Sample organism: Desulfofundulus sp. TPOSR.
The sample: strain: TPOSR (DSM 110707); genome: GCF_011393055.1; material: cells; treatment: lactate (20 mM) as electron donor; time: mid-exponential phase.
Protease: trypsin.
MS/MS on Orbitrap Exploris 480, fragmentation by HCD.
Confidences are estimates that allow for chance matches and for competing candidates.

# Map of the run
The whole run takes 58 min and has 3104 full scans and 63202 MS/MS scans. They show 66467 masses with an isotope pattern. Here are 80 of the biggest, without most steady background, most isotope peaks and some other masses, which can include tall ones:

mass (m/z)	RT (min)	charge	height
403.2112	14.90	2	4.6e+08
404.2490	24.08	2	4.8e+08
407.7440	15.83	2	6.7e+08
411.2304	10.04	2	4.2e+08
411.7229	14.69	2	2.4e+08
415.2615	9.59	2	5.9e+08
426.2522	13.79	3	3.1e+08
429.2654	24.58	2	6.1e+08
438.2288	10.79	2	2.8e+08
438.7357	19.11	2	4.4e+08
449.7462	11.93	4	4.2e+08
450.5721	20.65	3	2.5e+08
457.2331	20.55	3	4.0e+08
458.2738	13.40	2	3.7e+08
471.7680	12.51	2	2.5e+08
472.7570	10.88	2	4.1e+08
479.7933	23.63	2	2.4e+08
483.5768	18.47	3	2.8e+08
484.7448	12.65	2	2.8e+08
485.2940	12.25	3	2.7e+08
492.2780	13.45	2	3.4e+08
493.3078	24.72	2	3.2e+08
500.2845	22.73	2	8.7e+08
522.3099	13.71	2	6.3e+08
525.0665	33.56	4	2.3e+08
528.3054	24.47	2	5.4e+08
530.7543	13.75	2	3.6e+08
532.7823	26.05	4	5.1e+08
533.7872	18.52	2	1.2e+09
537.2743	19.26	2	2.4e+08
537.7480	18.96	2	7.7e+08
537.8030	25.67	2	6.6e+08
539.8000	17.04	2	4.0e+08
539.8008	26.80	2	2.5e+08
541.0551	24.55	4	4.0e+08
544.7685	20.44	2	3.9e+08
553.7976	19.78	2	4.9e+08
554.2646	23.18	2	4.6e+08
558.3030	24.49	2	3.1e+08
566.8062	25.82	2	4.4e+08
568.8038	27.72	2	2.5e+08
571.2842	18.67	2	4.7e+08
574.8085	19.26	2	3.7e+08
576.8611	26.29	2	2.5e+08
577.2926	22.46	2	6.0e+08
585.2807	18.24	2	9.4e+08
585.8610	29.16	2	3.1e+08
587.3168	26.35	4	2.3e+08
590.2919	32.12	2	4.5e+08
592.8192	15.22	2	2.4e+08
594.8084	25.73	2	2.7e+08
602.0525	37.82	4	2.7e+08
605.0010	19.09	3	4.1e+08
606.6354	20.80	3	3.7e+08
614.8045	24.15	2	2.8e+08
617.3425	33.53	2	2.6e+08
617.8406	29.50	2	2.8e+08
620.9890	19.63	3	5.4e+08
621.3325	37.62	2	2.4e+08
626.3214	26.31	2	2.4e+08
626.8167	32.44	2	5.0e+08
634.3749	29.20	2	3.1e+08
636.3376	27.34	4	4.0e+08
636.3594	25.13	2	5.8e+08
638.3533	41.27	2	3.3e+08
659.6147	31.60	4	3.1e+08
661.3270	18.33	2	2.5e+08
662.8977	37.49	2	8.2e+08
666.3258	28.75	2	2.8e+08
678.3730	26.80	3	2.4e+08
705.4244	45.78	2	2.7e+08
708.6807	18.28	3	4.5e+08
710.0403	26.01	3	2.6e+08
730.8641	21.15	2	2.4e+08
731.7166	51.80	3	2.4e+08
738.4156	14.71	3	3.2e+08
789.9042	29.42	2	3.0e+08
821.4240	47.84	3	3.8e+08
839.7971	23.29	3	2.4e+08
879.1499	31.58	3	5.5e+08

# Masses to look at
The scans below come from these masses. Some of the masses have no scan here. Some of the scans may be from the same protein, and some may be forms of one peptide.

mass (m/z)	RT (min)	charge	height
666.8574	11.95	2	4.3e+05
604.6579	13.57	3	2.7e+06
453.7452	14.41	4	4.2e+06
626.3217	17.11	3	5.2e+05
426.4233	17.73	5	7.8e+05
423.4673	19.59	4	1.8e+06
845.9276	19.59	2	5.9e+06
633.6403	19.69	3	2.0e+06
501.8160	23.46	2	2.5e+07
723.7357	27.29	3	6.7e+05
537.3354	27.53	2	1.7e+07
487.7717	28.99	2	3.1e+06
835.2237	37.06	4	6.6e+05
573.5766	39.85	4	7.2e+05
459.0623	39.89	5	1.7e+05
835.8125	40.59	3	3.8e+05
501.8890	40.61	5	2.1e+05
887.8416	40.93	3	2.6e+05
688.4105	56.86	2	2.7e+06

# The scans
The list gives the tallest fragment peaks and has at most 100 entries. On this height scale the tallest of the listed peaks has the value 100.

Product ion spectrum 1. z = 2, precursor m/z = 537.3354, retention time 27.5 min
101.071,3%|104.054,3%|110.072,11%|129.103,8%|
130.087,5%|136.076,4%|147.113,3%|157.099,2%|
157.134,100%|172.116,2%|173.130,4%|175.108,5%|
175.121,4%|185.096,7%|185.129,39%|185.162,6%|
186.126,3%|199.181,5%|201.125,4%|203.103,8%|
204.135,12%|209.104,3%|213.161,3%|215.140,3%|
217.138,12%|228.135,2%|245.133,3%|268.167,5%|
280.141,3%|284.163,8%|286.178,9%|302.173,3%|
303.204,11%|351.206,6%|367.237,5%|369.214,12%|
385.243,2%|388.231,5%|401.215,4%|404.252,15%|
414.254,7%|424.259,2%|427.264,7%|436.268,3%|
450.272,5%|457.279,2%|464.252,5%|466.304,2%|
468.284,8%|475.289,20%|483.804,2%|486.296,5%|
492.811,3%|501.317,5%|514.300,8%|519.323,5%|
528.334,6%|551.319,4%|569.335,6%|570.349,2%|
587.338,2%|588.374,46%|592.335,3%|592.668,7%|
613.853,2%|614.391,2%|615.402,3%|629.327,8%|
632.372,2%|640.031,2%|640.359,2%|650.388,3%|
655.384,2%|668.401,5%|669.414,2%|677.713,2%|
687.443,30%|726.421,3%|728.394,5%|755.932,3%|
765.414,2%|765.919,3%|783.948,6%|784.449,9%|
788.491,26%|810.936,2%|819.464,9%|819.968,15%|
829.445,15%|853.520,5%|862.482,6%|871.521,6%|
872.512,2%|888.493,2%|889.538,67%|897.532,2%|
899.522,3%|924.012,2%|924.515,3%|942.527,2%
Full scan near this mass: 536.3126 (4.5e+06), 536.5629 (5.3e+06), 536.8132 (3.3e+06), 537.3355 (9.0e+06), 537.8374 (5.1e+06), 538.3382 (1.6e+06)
Top candidate: AITTVLATVGK
Match probability: 0.99
Could also be: nothing close
What each peak is: y1 +K (147.113), y2 +G (204.135), y3 +V (303.204), y4 +T (404.252), y5 +A (475.289), y6 +L (588.374), y7 +V (687.443), y8 +T (788.491), y9 +T (889.538), b2 +AI (185.129), b3 +T (286.178), b5 +TV (486.296), y1-H2O (129.103), y1-NH3 (130.087), y2-H2O (186.126), y5-H2O (457.279), y9-H2O (871.521), y9-NH3 (872.512), y9-H2O++ (436.268), y10-H2O++ (492.811), b3-H2O (268.167), b4-H2O (369.214), b5-H2O (468.284), a2 (157.134), precursor-H2O++ (528.334), VG internal (157.099), TV-CO internal (173.130), TT-CO internal (175.108), TV internal (201.125), TT internal (203.103), VL internal (213.161), IT internal (215.140), TTV-H2O internal (284.163), TTV internal (302.173), TVLA internal (385.243)

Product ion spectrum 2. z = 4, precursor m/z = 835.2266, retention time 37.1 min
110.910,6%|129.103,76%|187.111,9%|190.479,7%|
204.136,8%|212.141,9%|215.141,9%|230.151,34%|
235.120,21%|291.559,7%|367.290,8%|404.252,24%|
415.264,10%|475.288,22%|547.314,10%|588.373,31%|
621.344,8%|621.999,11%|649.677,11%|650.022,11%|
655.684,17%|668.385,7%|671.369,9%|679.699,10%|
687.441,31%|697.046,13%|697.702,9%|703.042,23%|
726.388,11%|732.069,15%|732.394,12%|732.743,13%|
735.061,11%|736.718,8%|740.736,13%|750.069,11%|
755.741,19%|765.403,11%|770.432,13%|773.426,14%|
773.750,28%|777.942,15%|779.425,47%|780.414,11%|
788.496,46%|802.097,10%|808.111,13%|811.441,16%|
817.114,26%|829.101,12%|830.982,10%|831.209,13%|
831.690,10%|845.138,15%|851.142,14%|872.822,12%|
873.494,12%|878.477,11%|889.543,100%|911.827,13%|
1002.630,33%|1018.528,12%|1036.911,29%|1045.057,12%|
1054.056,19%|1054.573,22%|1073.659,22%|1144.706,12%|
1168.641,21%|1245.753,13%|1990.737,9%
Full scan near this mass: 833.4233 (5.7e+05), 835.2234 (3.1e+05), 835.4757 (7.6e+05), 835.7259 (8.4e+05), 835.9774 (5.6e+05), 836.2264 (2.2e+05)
Relative to scan 1, this peptide measures about 2264.22 Da heavier. The peaks in common include scan 1's y2, y4, y5, y6, y7, y8 and y9.
Top candidate: TKPHVNVGTIGHVDHGKTTLTAAITTVLATVGK
Match probability: 0.90
Could also be: nothing close
What each peak is: y2 +GK (204.136), y4 +TV (404.252), y5 +A (475.288), y6 +L (588.373), y7 +V (687.441), y8 +T (788.496), y9 +T (889.543), y10 +I (1002.630), y11 +A (1073.659), y12 +A (1144.706), y13 +T (1245.753), y31+++ (1036.911), y31++++ (777.942), b2 +TK (230.151), b12++ (621.344), b21+++ (732.069), b22+++ +A (755.741), b23++ +A (1168.641), b23+++ (779.425), b24+++ +I (817.114), y1-H2O (129.103), y2-NH3 (187.111), b2-H2O (212.141), precursor-NH3++++ (830.982), TI internal (215.141), PH internal (235.120)

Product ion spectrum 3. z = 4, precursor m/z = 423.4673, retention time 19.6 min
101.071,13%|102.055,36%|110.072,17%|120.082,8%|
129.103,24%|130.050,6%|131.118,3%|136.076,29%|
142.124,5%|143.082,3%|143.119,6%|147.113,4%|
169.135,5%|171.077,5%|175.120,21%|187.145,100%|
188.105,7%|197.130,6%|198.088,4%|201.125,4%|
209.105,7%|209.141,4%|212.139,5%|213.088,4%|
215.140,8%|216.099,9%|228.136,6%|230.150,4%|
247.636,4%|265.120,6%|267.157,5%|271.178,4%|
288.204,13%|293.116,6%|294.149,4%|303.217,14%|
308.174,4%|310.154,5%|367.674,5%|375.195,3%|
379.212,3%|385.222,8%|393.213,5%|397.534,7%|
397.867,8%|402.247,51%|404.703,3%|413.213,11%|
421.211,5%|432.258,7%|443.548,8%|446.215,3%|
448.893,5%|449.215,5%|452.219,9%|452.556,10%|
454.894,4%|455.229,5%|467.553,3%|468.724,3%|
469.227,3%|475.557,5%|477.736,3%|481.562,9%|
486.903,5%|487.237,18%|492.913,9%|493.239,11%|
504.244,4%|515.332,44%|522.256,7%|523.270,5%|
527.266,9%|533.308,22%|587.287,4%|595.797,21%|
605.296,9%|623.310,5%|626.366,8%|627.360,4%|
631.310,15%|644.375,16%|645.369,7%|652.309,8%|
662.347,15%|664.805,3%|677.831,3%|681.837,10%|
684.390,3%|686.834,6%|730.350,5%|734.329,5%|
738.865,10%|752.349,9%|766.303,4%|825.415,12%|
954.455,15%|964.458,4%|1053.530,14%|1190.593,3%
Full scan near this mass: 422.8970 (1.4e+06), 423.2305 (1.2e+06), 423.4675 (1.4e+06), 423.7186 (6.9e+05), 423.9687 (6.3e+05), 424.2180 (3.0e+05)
Top candidate: TINTAHVEYETEKR
Match probability: 0.99
Could also be: nothing close
What each peak is: y1 +R (175.120), y2 +K (303.217), y3 +E (432.258), y4 +T (533.308), y4++ (267.157), y5 +E (662.347), y6 +Y (825.415), y6++ (413.213), y7 +E (954.455), y7++ (477.736), y8 +V (1053.530), y8++ (527.266), y9 +H (1190.593), y9++ (595.797), y9+++ (397.534), y10++ +A (631.310), y10+++ (421.211), y11++ +T (681.837), y11+++ (454.894), y12++ +N (738.865), y12+++ (492.913), b2 +TI (215.140), y6-NH3++ (404.703), y7-H2O++ (468.724), y7-NH3++ (469.227), y9-NH3++ (587.287), y12-NH3++ (730.350), b2-H2O (197.130), a2 (187.145), NT-CO internal (188.105), NT-H2O internal (198.088), AH internal (209.105), NT internal (216.099), IN internal (228.136), EY-CO internal (265.120), EY internal (293.116), AHV internal (308.174), TAH internal (310.154), imm E (102.055), imm H (110.072), imm Y (136.076), y9+++ isotope (397.867), y11+++ isotope (455.229)

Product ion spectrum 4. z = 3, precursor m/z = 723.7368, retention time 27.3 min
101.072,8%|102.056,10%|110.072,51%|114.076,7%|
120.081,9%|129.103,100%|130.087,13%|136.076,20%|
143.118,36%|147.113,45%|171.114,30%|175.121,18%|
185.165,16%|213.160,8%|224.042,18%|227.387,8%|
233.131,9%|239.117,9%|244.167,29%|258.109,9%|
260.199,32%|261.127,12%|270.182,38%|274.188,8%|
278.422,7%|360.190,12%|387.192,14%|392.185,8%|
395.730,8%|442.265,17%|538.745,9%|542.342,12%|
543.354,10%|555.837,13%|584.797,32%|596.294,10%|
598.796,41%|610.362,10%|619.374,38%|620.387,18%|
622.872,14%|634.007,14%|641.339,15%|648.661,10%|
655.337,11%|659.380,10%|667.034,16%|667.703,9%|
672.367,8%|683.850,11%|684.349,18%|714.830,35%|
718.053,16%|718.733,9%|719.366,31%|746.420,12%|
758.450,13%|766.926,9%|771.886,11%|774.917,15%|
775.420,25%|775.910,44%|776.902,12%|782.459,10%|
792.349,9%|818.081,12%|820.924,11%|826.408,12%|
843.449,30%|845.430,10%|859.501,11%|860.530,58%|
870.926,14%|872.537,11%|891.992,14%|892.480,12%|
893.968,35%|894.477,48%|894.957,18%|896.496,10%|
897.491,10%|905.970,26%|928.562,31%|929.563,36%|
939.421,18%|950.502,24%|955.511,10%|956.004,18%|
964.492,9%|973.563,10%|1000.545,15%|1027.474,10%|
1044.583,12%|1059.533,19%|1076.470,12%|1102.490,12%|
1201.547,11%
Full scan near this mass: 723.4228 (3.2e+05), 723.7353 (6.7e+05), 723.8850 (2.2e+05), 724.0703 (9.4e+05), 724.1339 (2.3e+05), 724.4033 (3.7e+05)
Top candidate: GIVLTHGHEDHIGALPYVLK
Match probability: 0.99
Could also be: nothing close
What each peak is: y1 +K (147.113), y2 +L (260.199), y5 +PYV (619.374), y8 +GAL (860.530), y10++ +HI (555.837), y14++ (774.917), y15++ +H (843.449), y16++ +T (893.968), y17++ +L (950.502), y17+++ (634.007), y18+++ +V (667.034), b2 +GI (171.114), b3 +V (270.182), b10 (1059.533), b11++ +H (598.796), b12++ +I (655.337), b13++ +G (683.850), b14++ +A (719.366), b15++ +L (775.910), b17++ +PY (905.970), b18++ +V (955.511), y1-H2O (129.103), y1-NH3 (130.087), a2 (143.118), precursor-NH3+++ (718.053), PYV internal (360.190), imm E (102.056), imm H (110.072), imm Y (136.076), b13++ isotope (684.349), y14++ isotope (775.420), y16++ isotope (894.477), b18++ isotope (956.004)

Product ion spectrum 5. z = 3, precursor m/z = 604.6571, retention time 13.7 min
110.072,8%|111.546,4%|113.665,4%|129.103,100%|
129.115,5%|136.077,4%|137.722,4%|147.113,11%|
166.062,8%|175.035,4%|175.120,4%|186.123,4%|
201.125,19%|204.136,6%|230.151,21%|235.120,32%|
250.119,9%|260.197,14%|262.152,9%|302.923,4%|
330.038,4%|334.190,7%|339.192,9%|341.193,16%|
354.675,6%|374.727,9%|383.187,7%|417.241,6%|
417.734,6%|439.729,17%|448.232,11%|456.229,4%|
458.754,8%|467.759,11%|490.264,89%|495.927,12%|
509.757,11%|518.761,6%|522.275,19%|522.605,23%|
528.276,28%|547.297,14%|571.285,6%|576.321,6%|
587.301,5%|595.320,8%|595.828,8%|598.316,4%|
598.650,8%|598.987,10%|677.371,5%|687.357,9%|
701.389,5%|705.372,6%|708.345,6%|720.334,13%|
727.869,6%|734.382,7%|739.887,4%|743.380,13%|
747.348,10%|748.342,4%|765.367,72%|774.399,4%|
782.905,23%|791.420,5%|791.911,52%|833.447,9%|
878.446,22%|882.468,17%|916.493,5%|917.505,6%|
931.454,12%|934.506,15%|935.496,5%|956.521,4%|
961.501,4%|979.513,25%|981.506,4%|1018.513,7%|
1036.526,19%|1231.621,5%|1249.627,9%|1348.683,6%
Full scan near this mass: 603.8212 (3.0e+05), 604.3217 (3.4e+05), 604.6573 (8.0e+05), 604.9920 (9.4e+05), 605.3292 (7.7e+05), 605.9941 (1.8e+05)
Top candidate: TKPHVNVGTIGH[Oxidation]VDHGK
Match probability: 0.45
Could also be: nothing close
What each peak is: y1 +K (147.113), y2 +G (204.136), y3 +H (341.193), y6 +H[Oxidation]VD (708.345), y6++ (354.675), y7 +G (765.367), y7++ (383.187), y8 +I (878.446), y8++ (439.729), y9 +T (979.513), y10 +G (1036.526), y10++ (518.761), y12 +NV (1249.627), y13 +V (1348.683), y14++ +H (743.380), y14+++ (495.927), y15++ +P (791.911), y15+++ (528.276), b2 +TK (230.151), b6 (677.371), b6++ (339.192), b8 +VG (833.447), b8++ (417.241), b9 +T (934.506), b9++ (467.759), y1-H2O (129.103), y2-H2O (186.123), y7-H2O (747.348), y7-NH3 (748.342), y9-H2O (961.501), y10-H2O (1018.513), y10-H2O++ (509.757), y12-H2O (1231.621), y14-H2O++ (734.382), y15-H2O++ (782.905), b9-H2O (916.493), b9-H2O++ (458.754), b14-NH3++ (727.869), precursor-H2O+++ (598.650), precursor-NH3+++ (598.987), PH internal (235.120), PHV internal (334.190), PHVN internal (448.232), PHVNV internal (547.297), imm H (110.072)

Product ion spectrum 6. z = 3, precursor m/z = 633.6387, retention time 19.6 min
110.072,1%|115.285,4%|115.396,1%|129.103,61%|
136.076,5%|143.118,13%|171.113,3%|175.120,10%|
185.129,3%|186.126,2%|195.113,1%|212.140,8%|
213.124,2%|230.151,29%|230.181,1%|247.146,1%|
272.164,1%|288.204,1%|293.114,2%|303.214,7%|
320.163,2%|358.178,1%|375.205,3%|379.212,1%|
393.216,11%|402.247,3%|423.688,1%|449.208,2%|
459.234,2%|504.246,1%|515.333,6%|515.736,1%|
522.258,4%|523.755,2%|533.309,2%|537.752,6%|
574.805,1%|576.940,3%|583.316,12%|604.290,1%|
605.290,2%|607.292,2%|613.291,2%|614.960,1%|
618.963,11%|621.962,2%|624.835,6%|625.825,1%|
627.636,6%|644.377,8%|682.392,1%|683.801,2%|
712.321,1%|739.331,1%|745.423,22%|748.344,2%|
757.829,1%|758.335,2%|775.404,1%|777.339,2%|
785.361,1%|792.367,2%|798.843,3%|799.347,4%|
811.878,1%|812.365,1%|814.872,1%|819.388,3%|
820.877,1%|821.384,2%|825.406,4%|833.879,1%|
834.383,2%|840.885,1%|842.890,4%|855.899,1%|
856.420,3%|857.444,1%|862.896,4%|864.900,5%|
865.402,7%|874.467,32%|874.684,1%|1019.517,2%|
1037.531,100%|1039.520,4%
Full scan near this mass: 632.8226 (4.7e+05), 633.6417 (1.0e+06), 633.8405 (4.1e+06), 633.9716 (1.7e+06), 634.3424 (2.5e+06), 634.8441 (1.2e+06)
Top candidate: GITINTAHVEYETEKR with a calcium ion in place of two protons (+37.947 Da); the site is not settled
Match probability: 0.30
Could also be: nothing close
What each peak is: y1 +R (175.120), y2 +K (303.214), y4 +TE (533.309), y6 +YE (825.406), y12++ (757.829), y14++ +TI (864.900), y14+++ (576.940), b2 +GI (171.113), b3 +T (272.164), b10++ (537.752), b12++ +YE (683.801), b14++ +TE (798.843), b15++ +K (862.896), y14-H2O++ (855.899), b6-NH3 (583.316), a2 (143.118), precursor-H2O+++ (627.636), imm H (110.072), imm Y (136.076), y12++ isotope (758.335), b14++ isotope (799.347), y14++ isotope (865.402)

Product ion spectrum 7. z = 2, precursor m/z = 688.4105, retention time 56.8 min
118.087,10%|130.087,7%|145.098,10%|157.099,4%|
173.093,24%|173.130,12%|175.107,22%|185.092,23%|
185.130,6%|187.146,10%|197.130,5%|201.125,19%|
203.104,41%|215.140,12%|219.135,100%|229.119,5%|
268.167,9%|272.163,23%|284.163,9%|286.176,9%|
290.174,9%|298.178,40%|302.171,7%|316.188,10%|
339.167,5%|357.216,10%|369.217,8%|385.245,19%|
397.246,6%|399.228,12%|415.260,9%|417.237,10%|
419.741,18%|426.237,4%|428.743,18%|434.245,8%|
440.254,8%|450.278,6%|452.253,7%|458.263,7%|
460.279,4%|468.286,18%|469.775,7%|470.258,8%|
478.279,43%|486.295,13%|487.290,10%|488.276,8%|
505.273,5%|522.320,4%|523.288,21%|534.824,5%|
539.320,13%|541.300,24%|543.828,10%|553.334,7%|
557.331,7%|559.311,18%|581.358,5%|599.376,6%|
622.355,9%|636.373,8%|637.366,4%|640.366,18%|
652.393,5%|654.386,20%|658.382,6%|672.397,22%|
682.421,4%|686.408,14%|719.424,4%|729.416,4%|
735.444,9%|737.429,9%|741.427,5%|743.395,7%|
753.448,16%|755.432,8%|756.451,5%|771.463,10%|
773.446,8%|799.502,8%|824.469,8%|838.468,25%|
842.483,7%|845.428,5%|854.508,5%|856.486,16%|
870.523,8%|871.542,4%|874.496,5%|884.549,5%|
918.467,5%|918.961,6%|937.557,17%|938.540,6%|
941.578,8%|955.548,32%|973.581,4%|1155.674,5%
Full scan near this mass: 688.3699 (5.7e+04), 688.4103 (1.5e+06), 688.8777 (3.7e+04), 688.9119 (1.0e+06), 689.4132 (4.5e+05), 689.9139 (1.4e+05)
Top candidate: TTLTAAITTVLATV
Match probability: 0.99
Could also be: nothing close
What each peak is: y1 +V (118.087), y2 +T (219.135), y3 +A (290.174), b2 +TT (203.104), b3 +L (316.188), b4 +T (417.237), b5 +A (488.276), b6 +A (559.311), b7 +I (672.397), b8 +T (773.446), b9 +T (874.496), y2-H2O (201.125), y3-H2O (272.163), y4-H2O (385.245), y7-H2O (686.408), y8-H2O (799.502), y9-H2O (870.523), y10-H2O (941.578), b2-H2O (185.092), b3-H2O (298.178), b4-H2O (399.228), b5-H2O (470.258), b6-H2O (541.300), b7-H2O (654.386), b8-H2O (755.432), b9-H2O (856.486), b10-H2O (955.548), a2 (175.107), a5 (460.279), TA-CO internal (145.098), TA internal (173.093), AI internal (185.130), TL-CO internal (187.146), TL-H2O internal (197.130), TL internal (215.140), LTA-H2O internal (268.167), TTV-H2O internal (284.163), LTA internal (286.176), TTV internal (302.171), LTAA internal (357.216), ITTV internal (415.260)

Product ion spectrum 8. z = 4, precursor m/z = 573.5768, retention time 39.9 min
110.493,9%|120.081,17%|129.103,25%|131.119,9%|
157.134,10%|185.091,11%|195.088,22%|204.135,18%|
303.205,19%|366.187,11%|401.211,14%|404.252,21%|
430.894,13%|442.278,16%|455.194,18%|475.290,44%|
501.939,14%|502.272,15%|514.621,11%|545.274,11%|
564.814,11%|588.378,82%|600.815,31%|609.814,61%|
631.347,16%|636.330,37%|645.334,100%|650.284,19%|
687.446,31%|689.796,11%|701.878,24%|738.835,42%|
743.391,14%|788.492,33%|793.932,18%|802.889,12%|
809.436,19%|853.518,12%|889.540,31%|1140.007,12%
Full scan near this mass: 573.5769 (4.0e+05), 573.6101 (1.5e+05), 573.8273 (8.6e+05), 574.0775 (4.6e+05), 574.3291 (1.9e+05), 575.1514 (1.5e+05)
Against scan 2, this peptide measures about 1046.60 Da lighter. Recurring here: scan 2's y2, y4, y5, y6, y7, y8 and y9. Shifted by that mass, divided by the ion's charge: scan 2's b23++ to 645.334 (b13++ here).
Top candidate: GHVDHGKTTLTAAITTVLATVGK
Match probability: 0.99
Could also be: nothing close
What each peak is: y2 +GK (204.135), y3 +V (303.205), y4 +T (404.252), y5 +A (475.290), y6 +L (588.378), y7 +V (687.446), y8 +T (788.492), y9 +T (889.540), b2 +GH (195.088), b7++ (366.187), b12++ (609.814), b13++ +A (645.334), b14++ +I (701.878), b15+++ +T (501.939), y1-H2O (129.103), b12-H2O++ (600.815), b13-H2O++ (636.330), b15-H2O++ (743.391), b16-H2O++ (793.932), b15+++ isotope (502.272)

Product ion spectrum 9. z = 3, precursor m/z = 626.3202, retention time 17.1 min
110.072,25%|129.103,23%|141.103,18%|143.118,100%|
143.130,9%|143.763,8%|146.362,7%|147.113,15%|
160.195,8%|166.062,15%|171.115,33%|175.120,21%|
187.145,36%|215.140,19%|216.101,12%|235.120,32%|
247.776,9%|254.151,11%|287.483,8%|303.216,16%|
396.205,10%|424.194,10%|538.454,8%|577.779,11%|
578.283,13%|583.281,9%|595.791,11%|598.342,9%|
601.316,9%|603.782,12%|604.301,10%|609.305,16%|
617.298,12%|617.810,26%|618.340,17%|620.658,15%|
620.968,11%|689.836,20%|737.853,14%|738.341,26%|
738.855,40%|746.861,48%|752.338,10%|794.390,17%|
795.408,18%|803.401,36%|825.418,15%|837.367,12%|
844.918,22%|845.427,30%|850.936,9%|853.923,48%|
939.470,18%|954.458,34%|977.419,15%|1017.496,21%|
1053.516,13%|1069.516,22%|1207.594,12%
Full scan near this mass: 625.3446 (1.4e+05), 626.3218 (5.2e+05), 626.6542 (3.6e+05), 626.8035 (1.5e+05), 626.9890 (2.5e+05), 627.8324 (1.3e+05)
Compared with scan 3, this peptide measures about 186.10 Da heavier. The peaks in common include scan 3's y1, y2, y6, y7 and y8.
Top candidate: GITINTAH[Oxidation]VEYETEKR
Match probability: 0.55
Could also be: nothing close
What each peak is: y1 +R (175.120), y2 +K (303.216), y6 (825.418), y7 +E (954.458), y8 +V (1053.516), y9++ +H[Oxidation] (603.782), y11++ +TA (689.836), y12++ +N (746.861), y13++ +I (803.401), y14++ +T (853.923), b2 +GI (171.115), y12-H2O++ (737.853), y12-NH3++ (738.341), y13-H2O++ (794.390), y14-H2O++ (844.918), y14-NH3++ (845.427), b3-H2O (254.151), a2 (143.118), precursor-NH3+++ (620.658), IT-CO internal (187.145), IT internal (215.140), NT internal (216.101), imm H (110.072)

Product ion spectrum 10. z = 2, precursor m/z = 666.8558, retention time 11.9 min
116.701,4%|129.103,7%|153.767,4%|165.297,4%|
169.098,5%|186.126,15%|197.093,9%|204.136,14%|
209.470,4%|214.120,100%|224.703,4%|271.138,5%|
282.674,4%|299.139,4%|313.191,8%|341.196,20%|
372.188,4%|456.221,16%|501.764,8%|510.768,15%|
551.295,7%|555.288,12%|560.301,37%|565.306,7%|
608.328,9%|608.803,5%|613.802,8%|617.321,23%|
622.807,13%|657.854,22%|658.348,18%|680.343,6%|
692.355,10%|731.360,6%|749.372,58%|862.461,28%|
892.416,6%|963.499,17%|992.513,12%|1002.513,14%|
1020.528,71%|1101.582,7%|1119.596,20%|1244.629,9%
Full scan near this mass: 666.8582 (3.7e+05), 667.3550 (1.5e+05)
Top candidate: VNVGTIGHVDHGK
Match probability: 0.99
Could also be: nothing close
What each peak is: y2 +GK (204.136), y3 +H (341.196), y4 +D (456.221), y5 +V (555.288), y6 +H (692.355), y7 +G (749.372), y8 +I (862.461), y9 +T (963.499), y10 +G (1020.528), y10++ (510.768), y11 +V (1119.596), y11++ (560.301), y12++ +N (617.321), b2 +VN (214.120), b3 +V (313.191), b10 (992.513), y1-H2O (129.103), y7-H2O (731.360), y10-H2O (1002.513), y10-H2O++ (501.764), y11-H2O (1101.582), y11-H2O++ (551.295), y12-NH3++ (608.803), b2-NH3 (197.093), a2 (186.126), precursor-H2O++ (657.854), precursor-NH3++ (658.348), NVGT internal (372.188)

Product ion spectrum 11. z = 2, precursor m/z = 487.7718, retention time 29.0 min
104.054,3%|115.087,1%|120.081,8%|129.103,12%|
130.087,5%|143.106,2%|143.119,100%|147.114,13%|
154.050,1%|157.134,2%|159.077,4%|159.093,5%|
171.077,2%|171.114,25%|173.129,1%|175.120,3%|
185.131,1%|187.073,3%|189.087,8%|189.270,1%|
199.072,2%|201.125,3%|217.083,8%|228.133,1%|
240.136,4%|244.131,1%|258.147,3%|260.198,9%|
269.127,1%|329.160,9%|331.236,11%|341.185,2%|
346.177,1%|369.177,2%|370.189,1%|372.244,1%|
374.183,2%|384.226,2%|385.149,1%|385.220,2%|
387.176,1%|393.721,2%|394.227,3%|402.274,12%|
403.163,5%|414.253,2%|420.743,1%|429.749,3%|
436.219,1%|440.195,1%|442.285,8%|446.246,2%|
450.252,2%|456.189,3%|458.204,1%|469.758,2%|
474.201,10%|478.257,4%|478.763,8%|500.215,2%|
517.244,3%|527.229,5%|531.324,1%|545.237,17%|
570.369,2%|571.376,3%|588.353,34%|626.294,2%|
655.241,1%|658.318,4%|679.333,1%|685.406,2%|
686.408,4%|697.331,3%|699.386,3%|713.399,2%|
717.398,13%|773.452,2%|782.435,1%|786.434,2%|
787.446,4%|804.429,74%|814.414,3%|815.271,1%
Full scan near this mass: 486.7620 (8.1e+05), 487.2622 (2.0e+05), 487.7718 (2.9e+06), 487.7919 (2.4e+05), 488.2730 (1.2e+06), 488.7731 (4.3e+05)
Top candidate: GLSEWAAIK
Match probability: 0.99
Could also be: nothing close
What each peak is: y1 +K (147.114), y2 +I (260.198), y3 +A (331.236), y4 +A (402.274), y5 +W (588.353), y6 +E (717.398), y7 +S (804.429), b2 +GL (171.114), b3 +S (258.147), y1-H2O (129.103), y1-NH3 (130.087), y6-H2O (699.386), y8-H2O++ (450.252), b3-H2O (240.136), b4-H2O (369.177), b6-H2O (626.294), b7-H2O (697.331), a2 (143.119), precursor-H2O++ (478.763), AI-CO internal (157.134), LS-CO internal (173.129), AI internal (185.131), SE-CO internal (189.087), SE-H2O internal (199.072), LS internal (201.125), SE internal (217.083), WAA internal (329.160), SEW internal (403.163), EWAA internal (458.204), SEWA internal (474.201), imm W (159.093)

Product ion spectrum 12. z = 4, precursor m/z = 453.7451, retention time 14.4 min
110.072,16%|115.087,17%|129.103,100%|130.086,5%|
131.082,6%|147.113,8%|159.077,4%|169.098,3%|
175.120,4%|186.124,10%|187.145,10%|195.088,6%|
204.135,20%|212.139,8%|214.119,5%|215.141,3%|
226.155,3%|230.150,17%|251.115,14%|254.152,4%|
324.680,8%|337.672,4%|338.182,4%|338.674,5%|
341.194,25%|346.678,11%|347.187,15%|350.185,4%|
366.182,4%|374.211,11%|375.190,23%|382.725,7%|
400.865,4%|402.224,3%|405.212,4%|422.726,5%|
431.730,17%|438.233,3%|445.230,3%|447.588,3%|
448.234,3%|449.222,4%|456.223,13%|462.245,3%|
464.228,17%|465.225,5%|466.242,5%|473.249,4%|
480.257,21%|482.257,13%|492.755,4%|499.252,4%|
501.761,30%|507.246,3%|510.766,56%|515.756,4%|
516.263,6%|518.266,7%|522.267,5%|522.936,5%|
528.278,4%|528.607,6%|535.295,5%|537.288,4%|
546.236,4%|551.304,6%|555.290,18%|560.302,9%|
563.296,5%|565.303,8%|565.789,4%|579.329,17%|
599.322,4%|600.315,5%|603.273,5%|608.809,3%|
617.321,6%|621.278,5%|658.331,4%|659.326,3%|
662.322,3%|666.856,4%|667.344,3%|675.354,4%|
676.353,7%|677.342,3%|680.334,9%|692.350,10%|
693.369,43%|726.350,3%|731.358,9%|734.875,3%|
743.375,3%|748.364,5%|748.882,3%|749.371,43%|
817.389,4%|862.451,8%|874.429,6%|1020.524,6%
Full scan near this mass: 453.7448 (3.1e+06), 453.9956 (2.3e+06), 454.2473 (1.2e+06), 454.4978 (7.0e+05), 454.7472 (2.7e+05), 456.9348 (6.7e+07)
Compared with scan 10, the neutral mass is about 479.25 Da heavier. The peaks in common include scan 10's y5, y6, y7, y8, y10, y10++, y11++ and y12++. Shifted by that mass: scan 10's b2 to 693.369 (b6 here).
Top candidate: TKPH[Oxidation]VNVGTIGHVDHGK
Match probability: 0.70
Could also be: TKP[Oxidation]HVNVGTIGHVDHGK (0.20)
Positional isomers that this scan does not fully resolve.
What each peak is (best match): y1 +K (147.113), y2 +G (204.135), y3 +H (341.194), y4 +D (456.223), y5 +V (555.290), y6 +H (692.350), y6++ (346.678), y7 +G (749.371), y7++ (375.190), y8 +I (862.451), y8++ (431.730), y9++ +T (482.257), y10 +G (1020.524), y10++ (510.766), y11++ +V (560.302), y12++ +N (617.321), y13++ +V (666.856), y14++ +H[Oxidation] (743.375), y15+++ +P (528.278), b2 +TK (230.150), b4 +PH[Oxidation] (480.257), b5 +V (579.329), b6 +N (693.369), b6++ (347.187), b11+++ (374.211), y1-H2O (129.103), y1-NH3 (130.086), y2-H2O (186.124), y6-H2O++ (337.672), y7-H2O (731.358), y7-H2O++ (366.182), y8-H2O++ (422.726), y9-H2O++ (473.249), y10-H2O++ (501.761), y12-NH3++ (608.809), y14-NH3++ (734.875), b2-H2O (212.139), b4-H2O (462.245), b6-H2O (675.354), b6-H2O++ (338.182), b6-NH3++ (338.674), GT-CO internal (131.082), GT internal (159.077), TI-CO internal (187.145), GH internal (195.088), VN internal (214.119), TI internal (215.141), KP internal (226.155), PH[Oxidation] internal (251.115), PH[Oxidation]V internal (350.185), PH[Oxidation]VN internal (464.228), H[Oxidation]VNV internal (466.242), PH[Oxidation]VNV internal (563.296), imm H (110.072)

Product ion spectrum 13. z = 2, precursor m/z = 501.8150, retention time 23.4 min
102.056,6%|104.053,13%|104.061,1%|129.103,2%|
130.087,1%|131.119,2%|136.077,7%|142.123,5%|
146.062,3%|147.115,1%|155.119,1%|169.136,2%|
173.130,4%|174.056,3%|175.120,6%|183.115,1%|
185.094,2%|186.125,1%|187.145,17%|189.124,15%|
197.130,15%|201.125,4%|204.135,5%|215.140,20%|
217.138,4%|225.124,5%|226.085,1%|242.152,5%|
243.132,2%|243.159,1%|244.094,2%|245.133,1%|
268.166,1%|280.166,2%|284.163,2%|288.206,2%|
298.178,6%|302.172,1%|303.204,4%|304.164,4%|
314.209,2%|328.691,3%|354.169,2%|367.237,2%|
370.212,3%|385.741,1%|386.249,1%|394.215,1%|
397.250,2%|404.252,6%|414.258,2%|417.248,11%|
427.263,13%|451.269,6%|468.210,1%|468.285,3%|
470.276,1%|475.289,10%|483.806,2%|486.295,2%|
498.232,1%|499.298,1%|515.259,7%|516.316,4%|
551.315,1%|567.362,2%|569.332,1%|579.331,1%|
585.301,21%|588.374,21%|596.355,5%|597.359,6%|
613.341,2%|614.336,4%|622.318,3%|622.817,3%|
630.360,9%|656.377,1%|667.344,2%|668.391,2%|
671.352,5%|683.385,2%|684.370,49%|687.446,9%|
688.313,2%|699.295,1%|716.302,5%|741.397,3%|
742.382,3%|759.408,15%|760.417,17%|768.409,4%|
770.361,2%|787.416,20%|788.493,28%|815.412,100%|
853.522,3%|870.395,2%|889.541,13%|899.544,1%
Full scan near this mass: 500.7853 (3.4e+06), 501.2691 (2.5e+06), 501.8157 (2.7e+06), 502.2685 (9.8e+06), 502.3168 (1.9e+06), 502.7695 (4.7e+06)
Relative to scan 1, the neutral mass is about 71.04 Da lighter. The peaks in common include that scan's y2, y3, y4, y5, y6, y7, y8 and y9. Moved by the same mass: that scan's b3 to 215.140 (b2 here).
Top candidate: ITTVLATVGK
Match probability: 0.99
Could also be: nothing close
What each peak is: y1 +K (147.115), y2 +G (204.135), y3 +V (303.204), y4 +T (404.252), y5 +A (475.289), y6 +L (588.374), y7 +V (687.446), y8 +T (788.493), y9 +T (889.541), b2 +IT (215.140), y1-H2O (129.103), y1-NH3 (130.087), y2-H2O (186.125), y8-H2O++ (385.741), b2-H2O (197.130), b3-H2O (298.178), b4-H2O (397.250), a2 (187.145), TTV-H2O internal (284.163), TTV internal (302.172), TVL internal (314.209)

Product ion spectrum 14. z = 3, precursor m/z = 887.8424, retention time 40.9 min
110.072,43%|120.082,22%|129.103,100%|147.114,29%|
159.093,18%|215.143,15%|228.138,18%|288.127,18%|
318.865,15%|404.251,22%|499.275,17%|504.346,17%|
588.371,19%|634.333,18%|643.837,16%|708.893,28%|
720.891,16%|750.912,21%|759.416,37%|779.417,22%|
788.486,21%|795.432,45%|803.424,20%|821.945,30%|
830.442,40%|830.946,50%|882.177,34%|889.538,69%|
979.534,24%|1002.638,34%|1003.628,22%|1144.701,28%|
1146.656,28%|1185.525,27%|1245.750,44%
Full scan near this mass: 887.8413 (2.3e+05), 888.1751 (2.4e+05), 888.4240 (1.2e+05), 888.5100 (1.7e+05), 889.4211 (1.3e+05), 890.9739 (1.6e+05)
Compared with scan 8, the neutral mass is about 370.23 Da heavier. Recurring here: that scan's y4, y6, y8 and y9. Shifted by that mass, divided by the ion's charge: scan 8's b13++ to 830.442 (b17++ here).
Top candidate: VGTIGHVDHGKTTLTAAITTVLATVGK
Match probability: 0.90
Could also be: nothing close
What each peak is: y1 +K (147.114), y4 +TVG (404.251), y6 +LA (588.371), y8 +TV (788.486), y9 +T (889.538), y10 +I (1002.638), y12 +AA (1144.701), y13 +T (1245.750), b8 (779.417), b14++ (708.893), b15++ +T (759.416), b17++ +AA (830.442), b13-NH3++ (643.837), b15-NH3++ (750.912), b17-NH3++ (821.945), b20-NH3++ (979.534), a2 (129.103), precursor-NH3+++ (882.177), imm H (110.072), b17++ isotope (830.946)

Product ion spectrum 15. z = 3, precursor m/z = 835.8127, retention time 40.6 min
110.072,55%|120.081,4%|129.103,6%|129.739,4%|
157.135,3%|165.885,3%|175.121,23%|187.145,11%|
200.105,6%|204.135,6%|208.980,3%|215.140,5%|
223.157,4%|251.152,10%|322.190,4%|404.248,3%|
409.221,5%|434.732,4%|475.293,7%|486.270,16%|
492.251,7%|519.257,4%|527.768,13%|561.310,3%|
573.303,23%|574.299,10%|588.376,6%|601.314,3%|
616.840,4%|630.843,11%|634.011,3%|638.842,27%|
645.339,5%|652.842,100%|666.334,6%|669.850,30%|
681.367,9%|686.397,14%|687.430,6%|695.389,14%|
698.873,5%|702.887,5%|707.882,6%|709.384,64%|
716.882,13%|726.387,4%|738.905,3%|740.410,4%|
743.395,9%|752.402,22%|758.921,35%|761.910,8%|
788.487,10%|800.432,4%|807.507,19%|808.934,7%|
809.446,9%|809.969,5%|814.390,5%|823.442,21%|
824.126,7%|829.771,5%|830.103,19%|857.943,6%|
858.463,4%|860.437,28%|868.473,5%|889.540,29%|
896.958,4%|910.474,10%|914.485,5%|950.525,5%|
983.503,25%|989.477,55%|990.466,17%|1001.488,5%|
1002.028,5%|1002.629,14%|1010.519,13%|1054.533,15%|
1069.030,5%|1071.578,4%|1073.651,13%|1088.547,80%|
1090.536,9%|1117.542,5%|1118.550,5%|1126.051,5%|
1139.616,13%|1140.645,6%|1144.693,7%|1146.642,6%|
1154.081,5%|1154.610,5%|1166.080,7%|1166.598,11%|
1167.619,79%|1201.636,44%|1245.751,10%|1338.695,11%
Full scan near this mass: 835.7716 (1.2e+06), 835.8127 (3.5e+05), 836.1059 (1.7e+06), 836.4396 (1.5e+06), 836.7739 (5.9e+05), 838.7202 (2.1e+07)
Compared with scan 14, this peptide measures about 156.09 Da lighter. The peaks in common include that scan's y4, y6, y8, y9, y10, y12 and y13. Shifted by that mass, divided by the ion's charge: that scan's b14++ to 630.843 (b12++ here), b15++ to 681.367 (b13++ here), b17++ to 752.402 (b15++ here).
Top candidate: TIGHVDHGKTTLTAAITTVLATVGK
Match probability: 0.99
Could also be: nothing close
What each peak is: y2 +GK (204.135), y4 +TV (404.248), y5 +A (475.293), y6 +L (588.376), y7 +V (687.430), y8 +T (788.487), y9 +T (889.540), y10 +I (1002.629), y11 +A (1073.651), y12 +A (1144.693), y13 +T (1245.751), b2 +TI (215.140), b4 +GH (409.221), b11++ (574.299), b12++ +L (630.843), b13++ +T (681.367), b14++ +A (716.882), b15++ +A (752.402), b16++ +I (808.934), y1-H2O (129.103), b14-H2O++ (707.882), b15-H2O++ (743.395), b16-NH3++ (800.432), b19-H2O++ (950.525), a2 (187.145), imm H (110.072)

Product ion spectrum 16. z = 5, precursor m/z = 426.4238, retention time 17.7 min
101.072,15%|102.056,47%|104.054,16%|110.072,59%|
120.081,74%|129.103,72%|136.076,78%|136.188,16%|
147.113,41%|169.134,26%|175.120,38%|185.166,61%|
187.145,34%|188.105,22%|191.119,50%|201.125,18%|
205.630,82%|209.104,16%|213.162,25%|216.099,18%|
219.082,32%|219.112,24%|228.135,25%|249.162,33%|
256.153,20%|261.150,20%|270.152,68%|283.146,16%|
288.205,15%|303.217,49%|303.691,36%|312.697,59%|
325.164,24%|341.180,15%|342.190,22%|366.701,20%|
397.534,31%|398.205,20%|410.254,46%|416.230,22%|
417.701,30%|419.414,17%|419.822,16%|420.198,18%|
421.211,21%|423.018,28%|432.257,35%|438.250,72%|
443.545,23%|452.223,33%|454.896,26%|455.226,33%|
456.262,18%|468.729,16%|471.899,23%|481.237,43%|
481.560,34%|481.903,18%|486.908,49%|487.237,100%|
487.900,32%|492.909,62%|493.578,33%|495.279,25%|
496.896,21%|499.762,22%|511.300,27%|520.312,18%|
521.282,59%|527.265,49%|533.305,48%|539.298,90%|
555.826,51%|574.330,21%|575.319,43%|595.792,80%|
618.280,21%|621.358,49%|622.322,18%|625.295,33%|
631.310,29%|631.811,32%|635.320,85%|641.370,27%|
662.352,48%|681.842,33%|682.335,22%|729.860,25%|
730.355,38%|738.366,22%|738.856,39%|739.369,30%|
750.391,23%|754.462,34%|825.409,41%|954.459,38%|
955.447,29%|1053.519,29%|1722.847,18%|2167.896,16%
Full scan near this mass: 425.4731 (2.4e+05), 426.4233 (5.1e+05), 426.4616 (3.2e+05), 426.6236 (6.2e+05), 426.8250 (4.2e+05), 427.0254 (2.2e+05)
Relative to scan 3, this peptide measures about 437.24 Da heavier. The peaks in common include that scan's y9++, y9+++, y10++, y10+++, y11++, y11+++, y12++ and y12+++.
Top candidate: [Glu->pyro-Glu]-ERGITINTAHVEYETEKR
Match probability: 0.70
Could also be: nothing close
What each peak is: y1 +R (175.120), y2 +K (303.217), y3 +E (432.257), y4 +T (533.305), y5 +E (662.352), y6 +Y (825.409), y7 +E (954.459), y8 +V (1053.519), y8++ (527.265), y9++ +H (595.792), y9+++ (397.534), y10++ +A (631.310), y10+++ (421.211), y11++ +T (681.842), y11+++ (454.896), y12++ +N (738.856), y12+++ (492.909), b3 +[Glu->pyro-Glu]-ERG (325.164), b4 +I (438.250), b5 +T (539.298), b5++ (270.152), y7-H2O++ (468.729), y12-H2O++ (729.860), y12-NH3++ (730.355), b5-H2O (521.282), b5-H2O++ (261.150), a4 (410.254), a5 (511.300), precursor-NH3^5 (423.018), imm E (102.056), imm H (110.072), imm Y (136.076), y11+++ isotope (455.226), y10++ isotope (631.811)

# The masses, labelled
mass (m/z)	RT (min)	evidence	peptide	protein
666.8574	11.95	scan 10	VNVGTIGHVDHGK	tuf
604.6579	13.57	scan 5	TKPHVNVGTIGH[Oxidation]VDHGK (only a guess)	tuf, if the peptide is right
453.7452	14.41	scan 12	TKPH[Oxidation]VNVGTIGHVDHGK (site uncertain)	tuf
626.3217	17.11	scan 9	GITINTAH[Oxidation]VEYETEKR (uncertain)	tuf, if the peptide is right
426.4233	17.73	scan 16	[Glu->pyro-Glu]-ERGITINTAHVEYETEKR (uncertain)	tuf, if the peptide is right
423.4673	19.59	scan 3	TINTAHVEYETEKR	tuf
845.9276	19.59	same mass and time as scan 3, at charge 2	TINTAHVEYETEKR	tuf
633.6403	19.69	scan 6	GITINTAHVEYETEKR with a calcium ion in place of two protons (+37.947 Da); the site is not settled (only a guess)	tuf, if the peptide is right
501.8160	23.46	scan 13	ITTVLATVGK	tuf
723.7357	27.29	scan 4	GIVLTHGHEDHIGALPYVLK	rnj
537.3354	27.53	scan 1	AITTVLATVGK	tuf
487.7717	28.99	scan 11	GLSEWAAIK	rnj
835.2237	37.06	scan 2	TKPHVNVGTIGHVDHGKTTLTAAITTVLATVGK	tuf
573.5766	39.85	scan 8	GHVDHGKTTLTAAITTVLATVGK	tuf
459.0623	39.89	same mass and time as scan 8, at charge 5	GHVDHGKTTLTAAITTVLATVGK	tuf
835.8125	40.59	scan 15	TIGHVDHGKTTLTAAITTVLATVGK	tuf
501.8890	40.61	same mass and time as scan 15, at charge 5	TIGHVDHGKTTLTAAITTVLATVGK	tuf
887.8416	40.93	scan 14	VGTIGHVDHGKTTLTAAITTVLATVGK	tuf
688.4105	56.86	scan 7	TTLTAAITTVLATV	tuf

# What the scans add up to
- Scans 1, 2, 3, 7, 8, 10, 12, 13, 14 and 15: 10 peptides of Elongation factor Tu (tuf, A0A1M6M036, Desulfofundulus thermosubterraneus). These scans cover residues 9-41 and 62-75 of its 400 residues. Scans 5, 6, 9 and 16 may belong here too.
- Scans 4 and 11: 2 peptides of Ribonuclease J (rnj, A0A1M6B740, Desulfofundulus thermosubterraneus). These scans cover residues 67-86 and 518-526 of its 554 residues.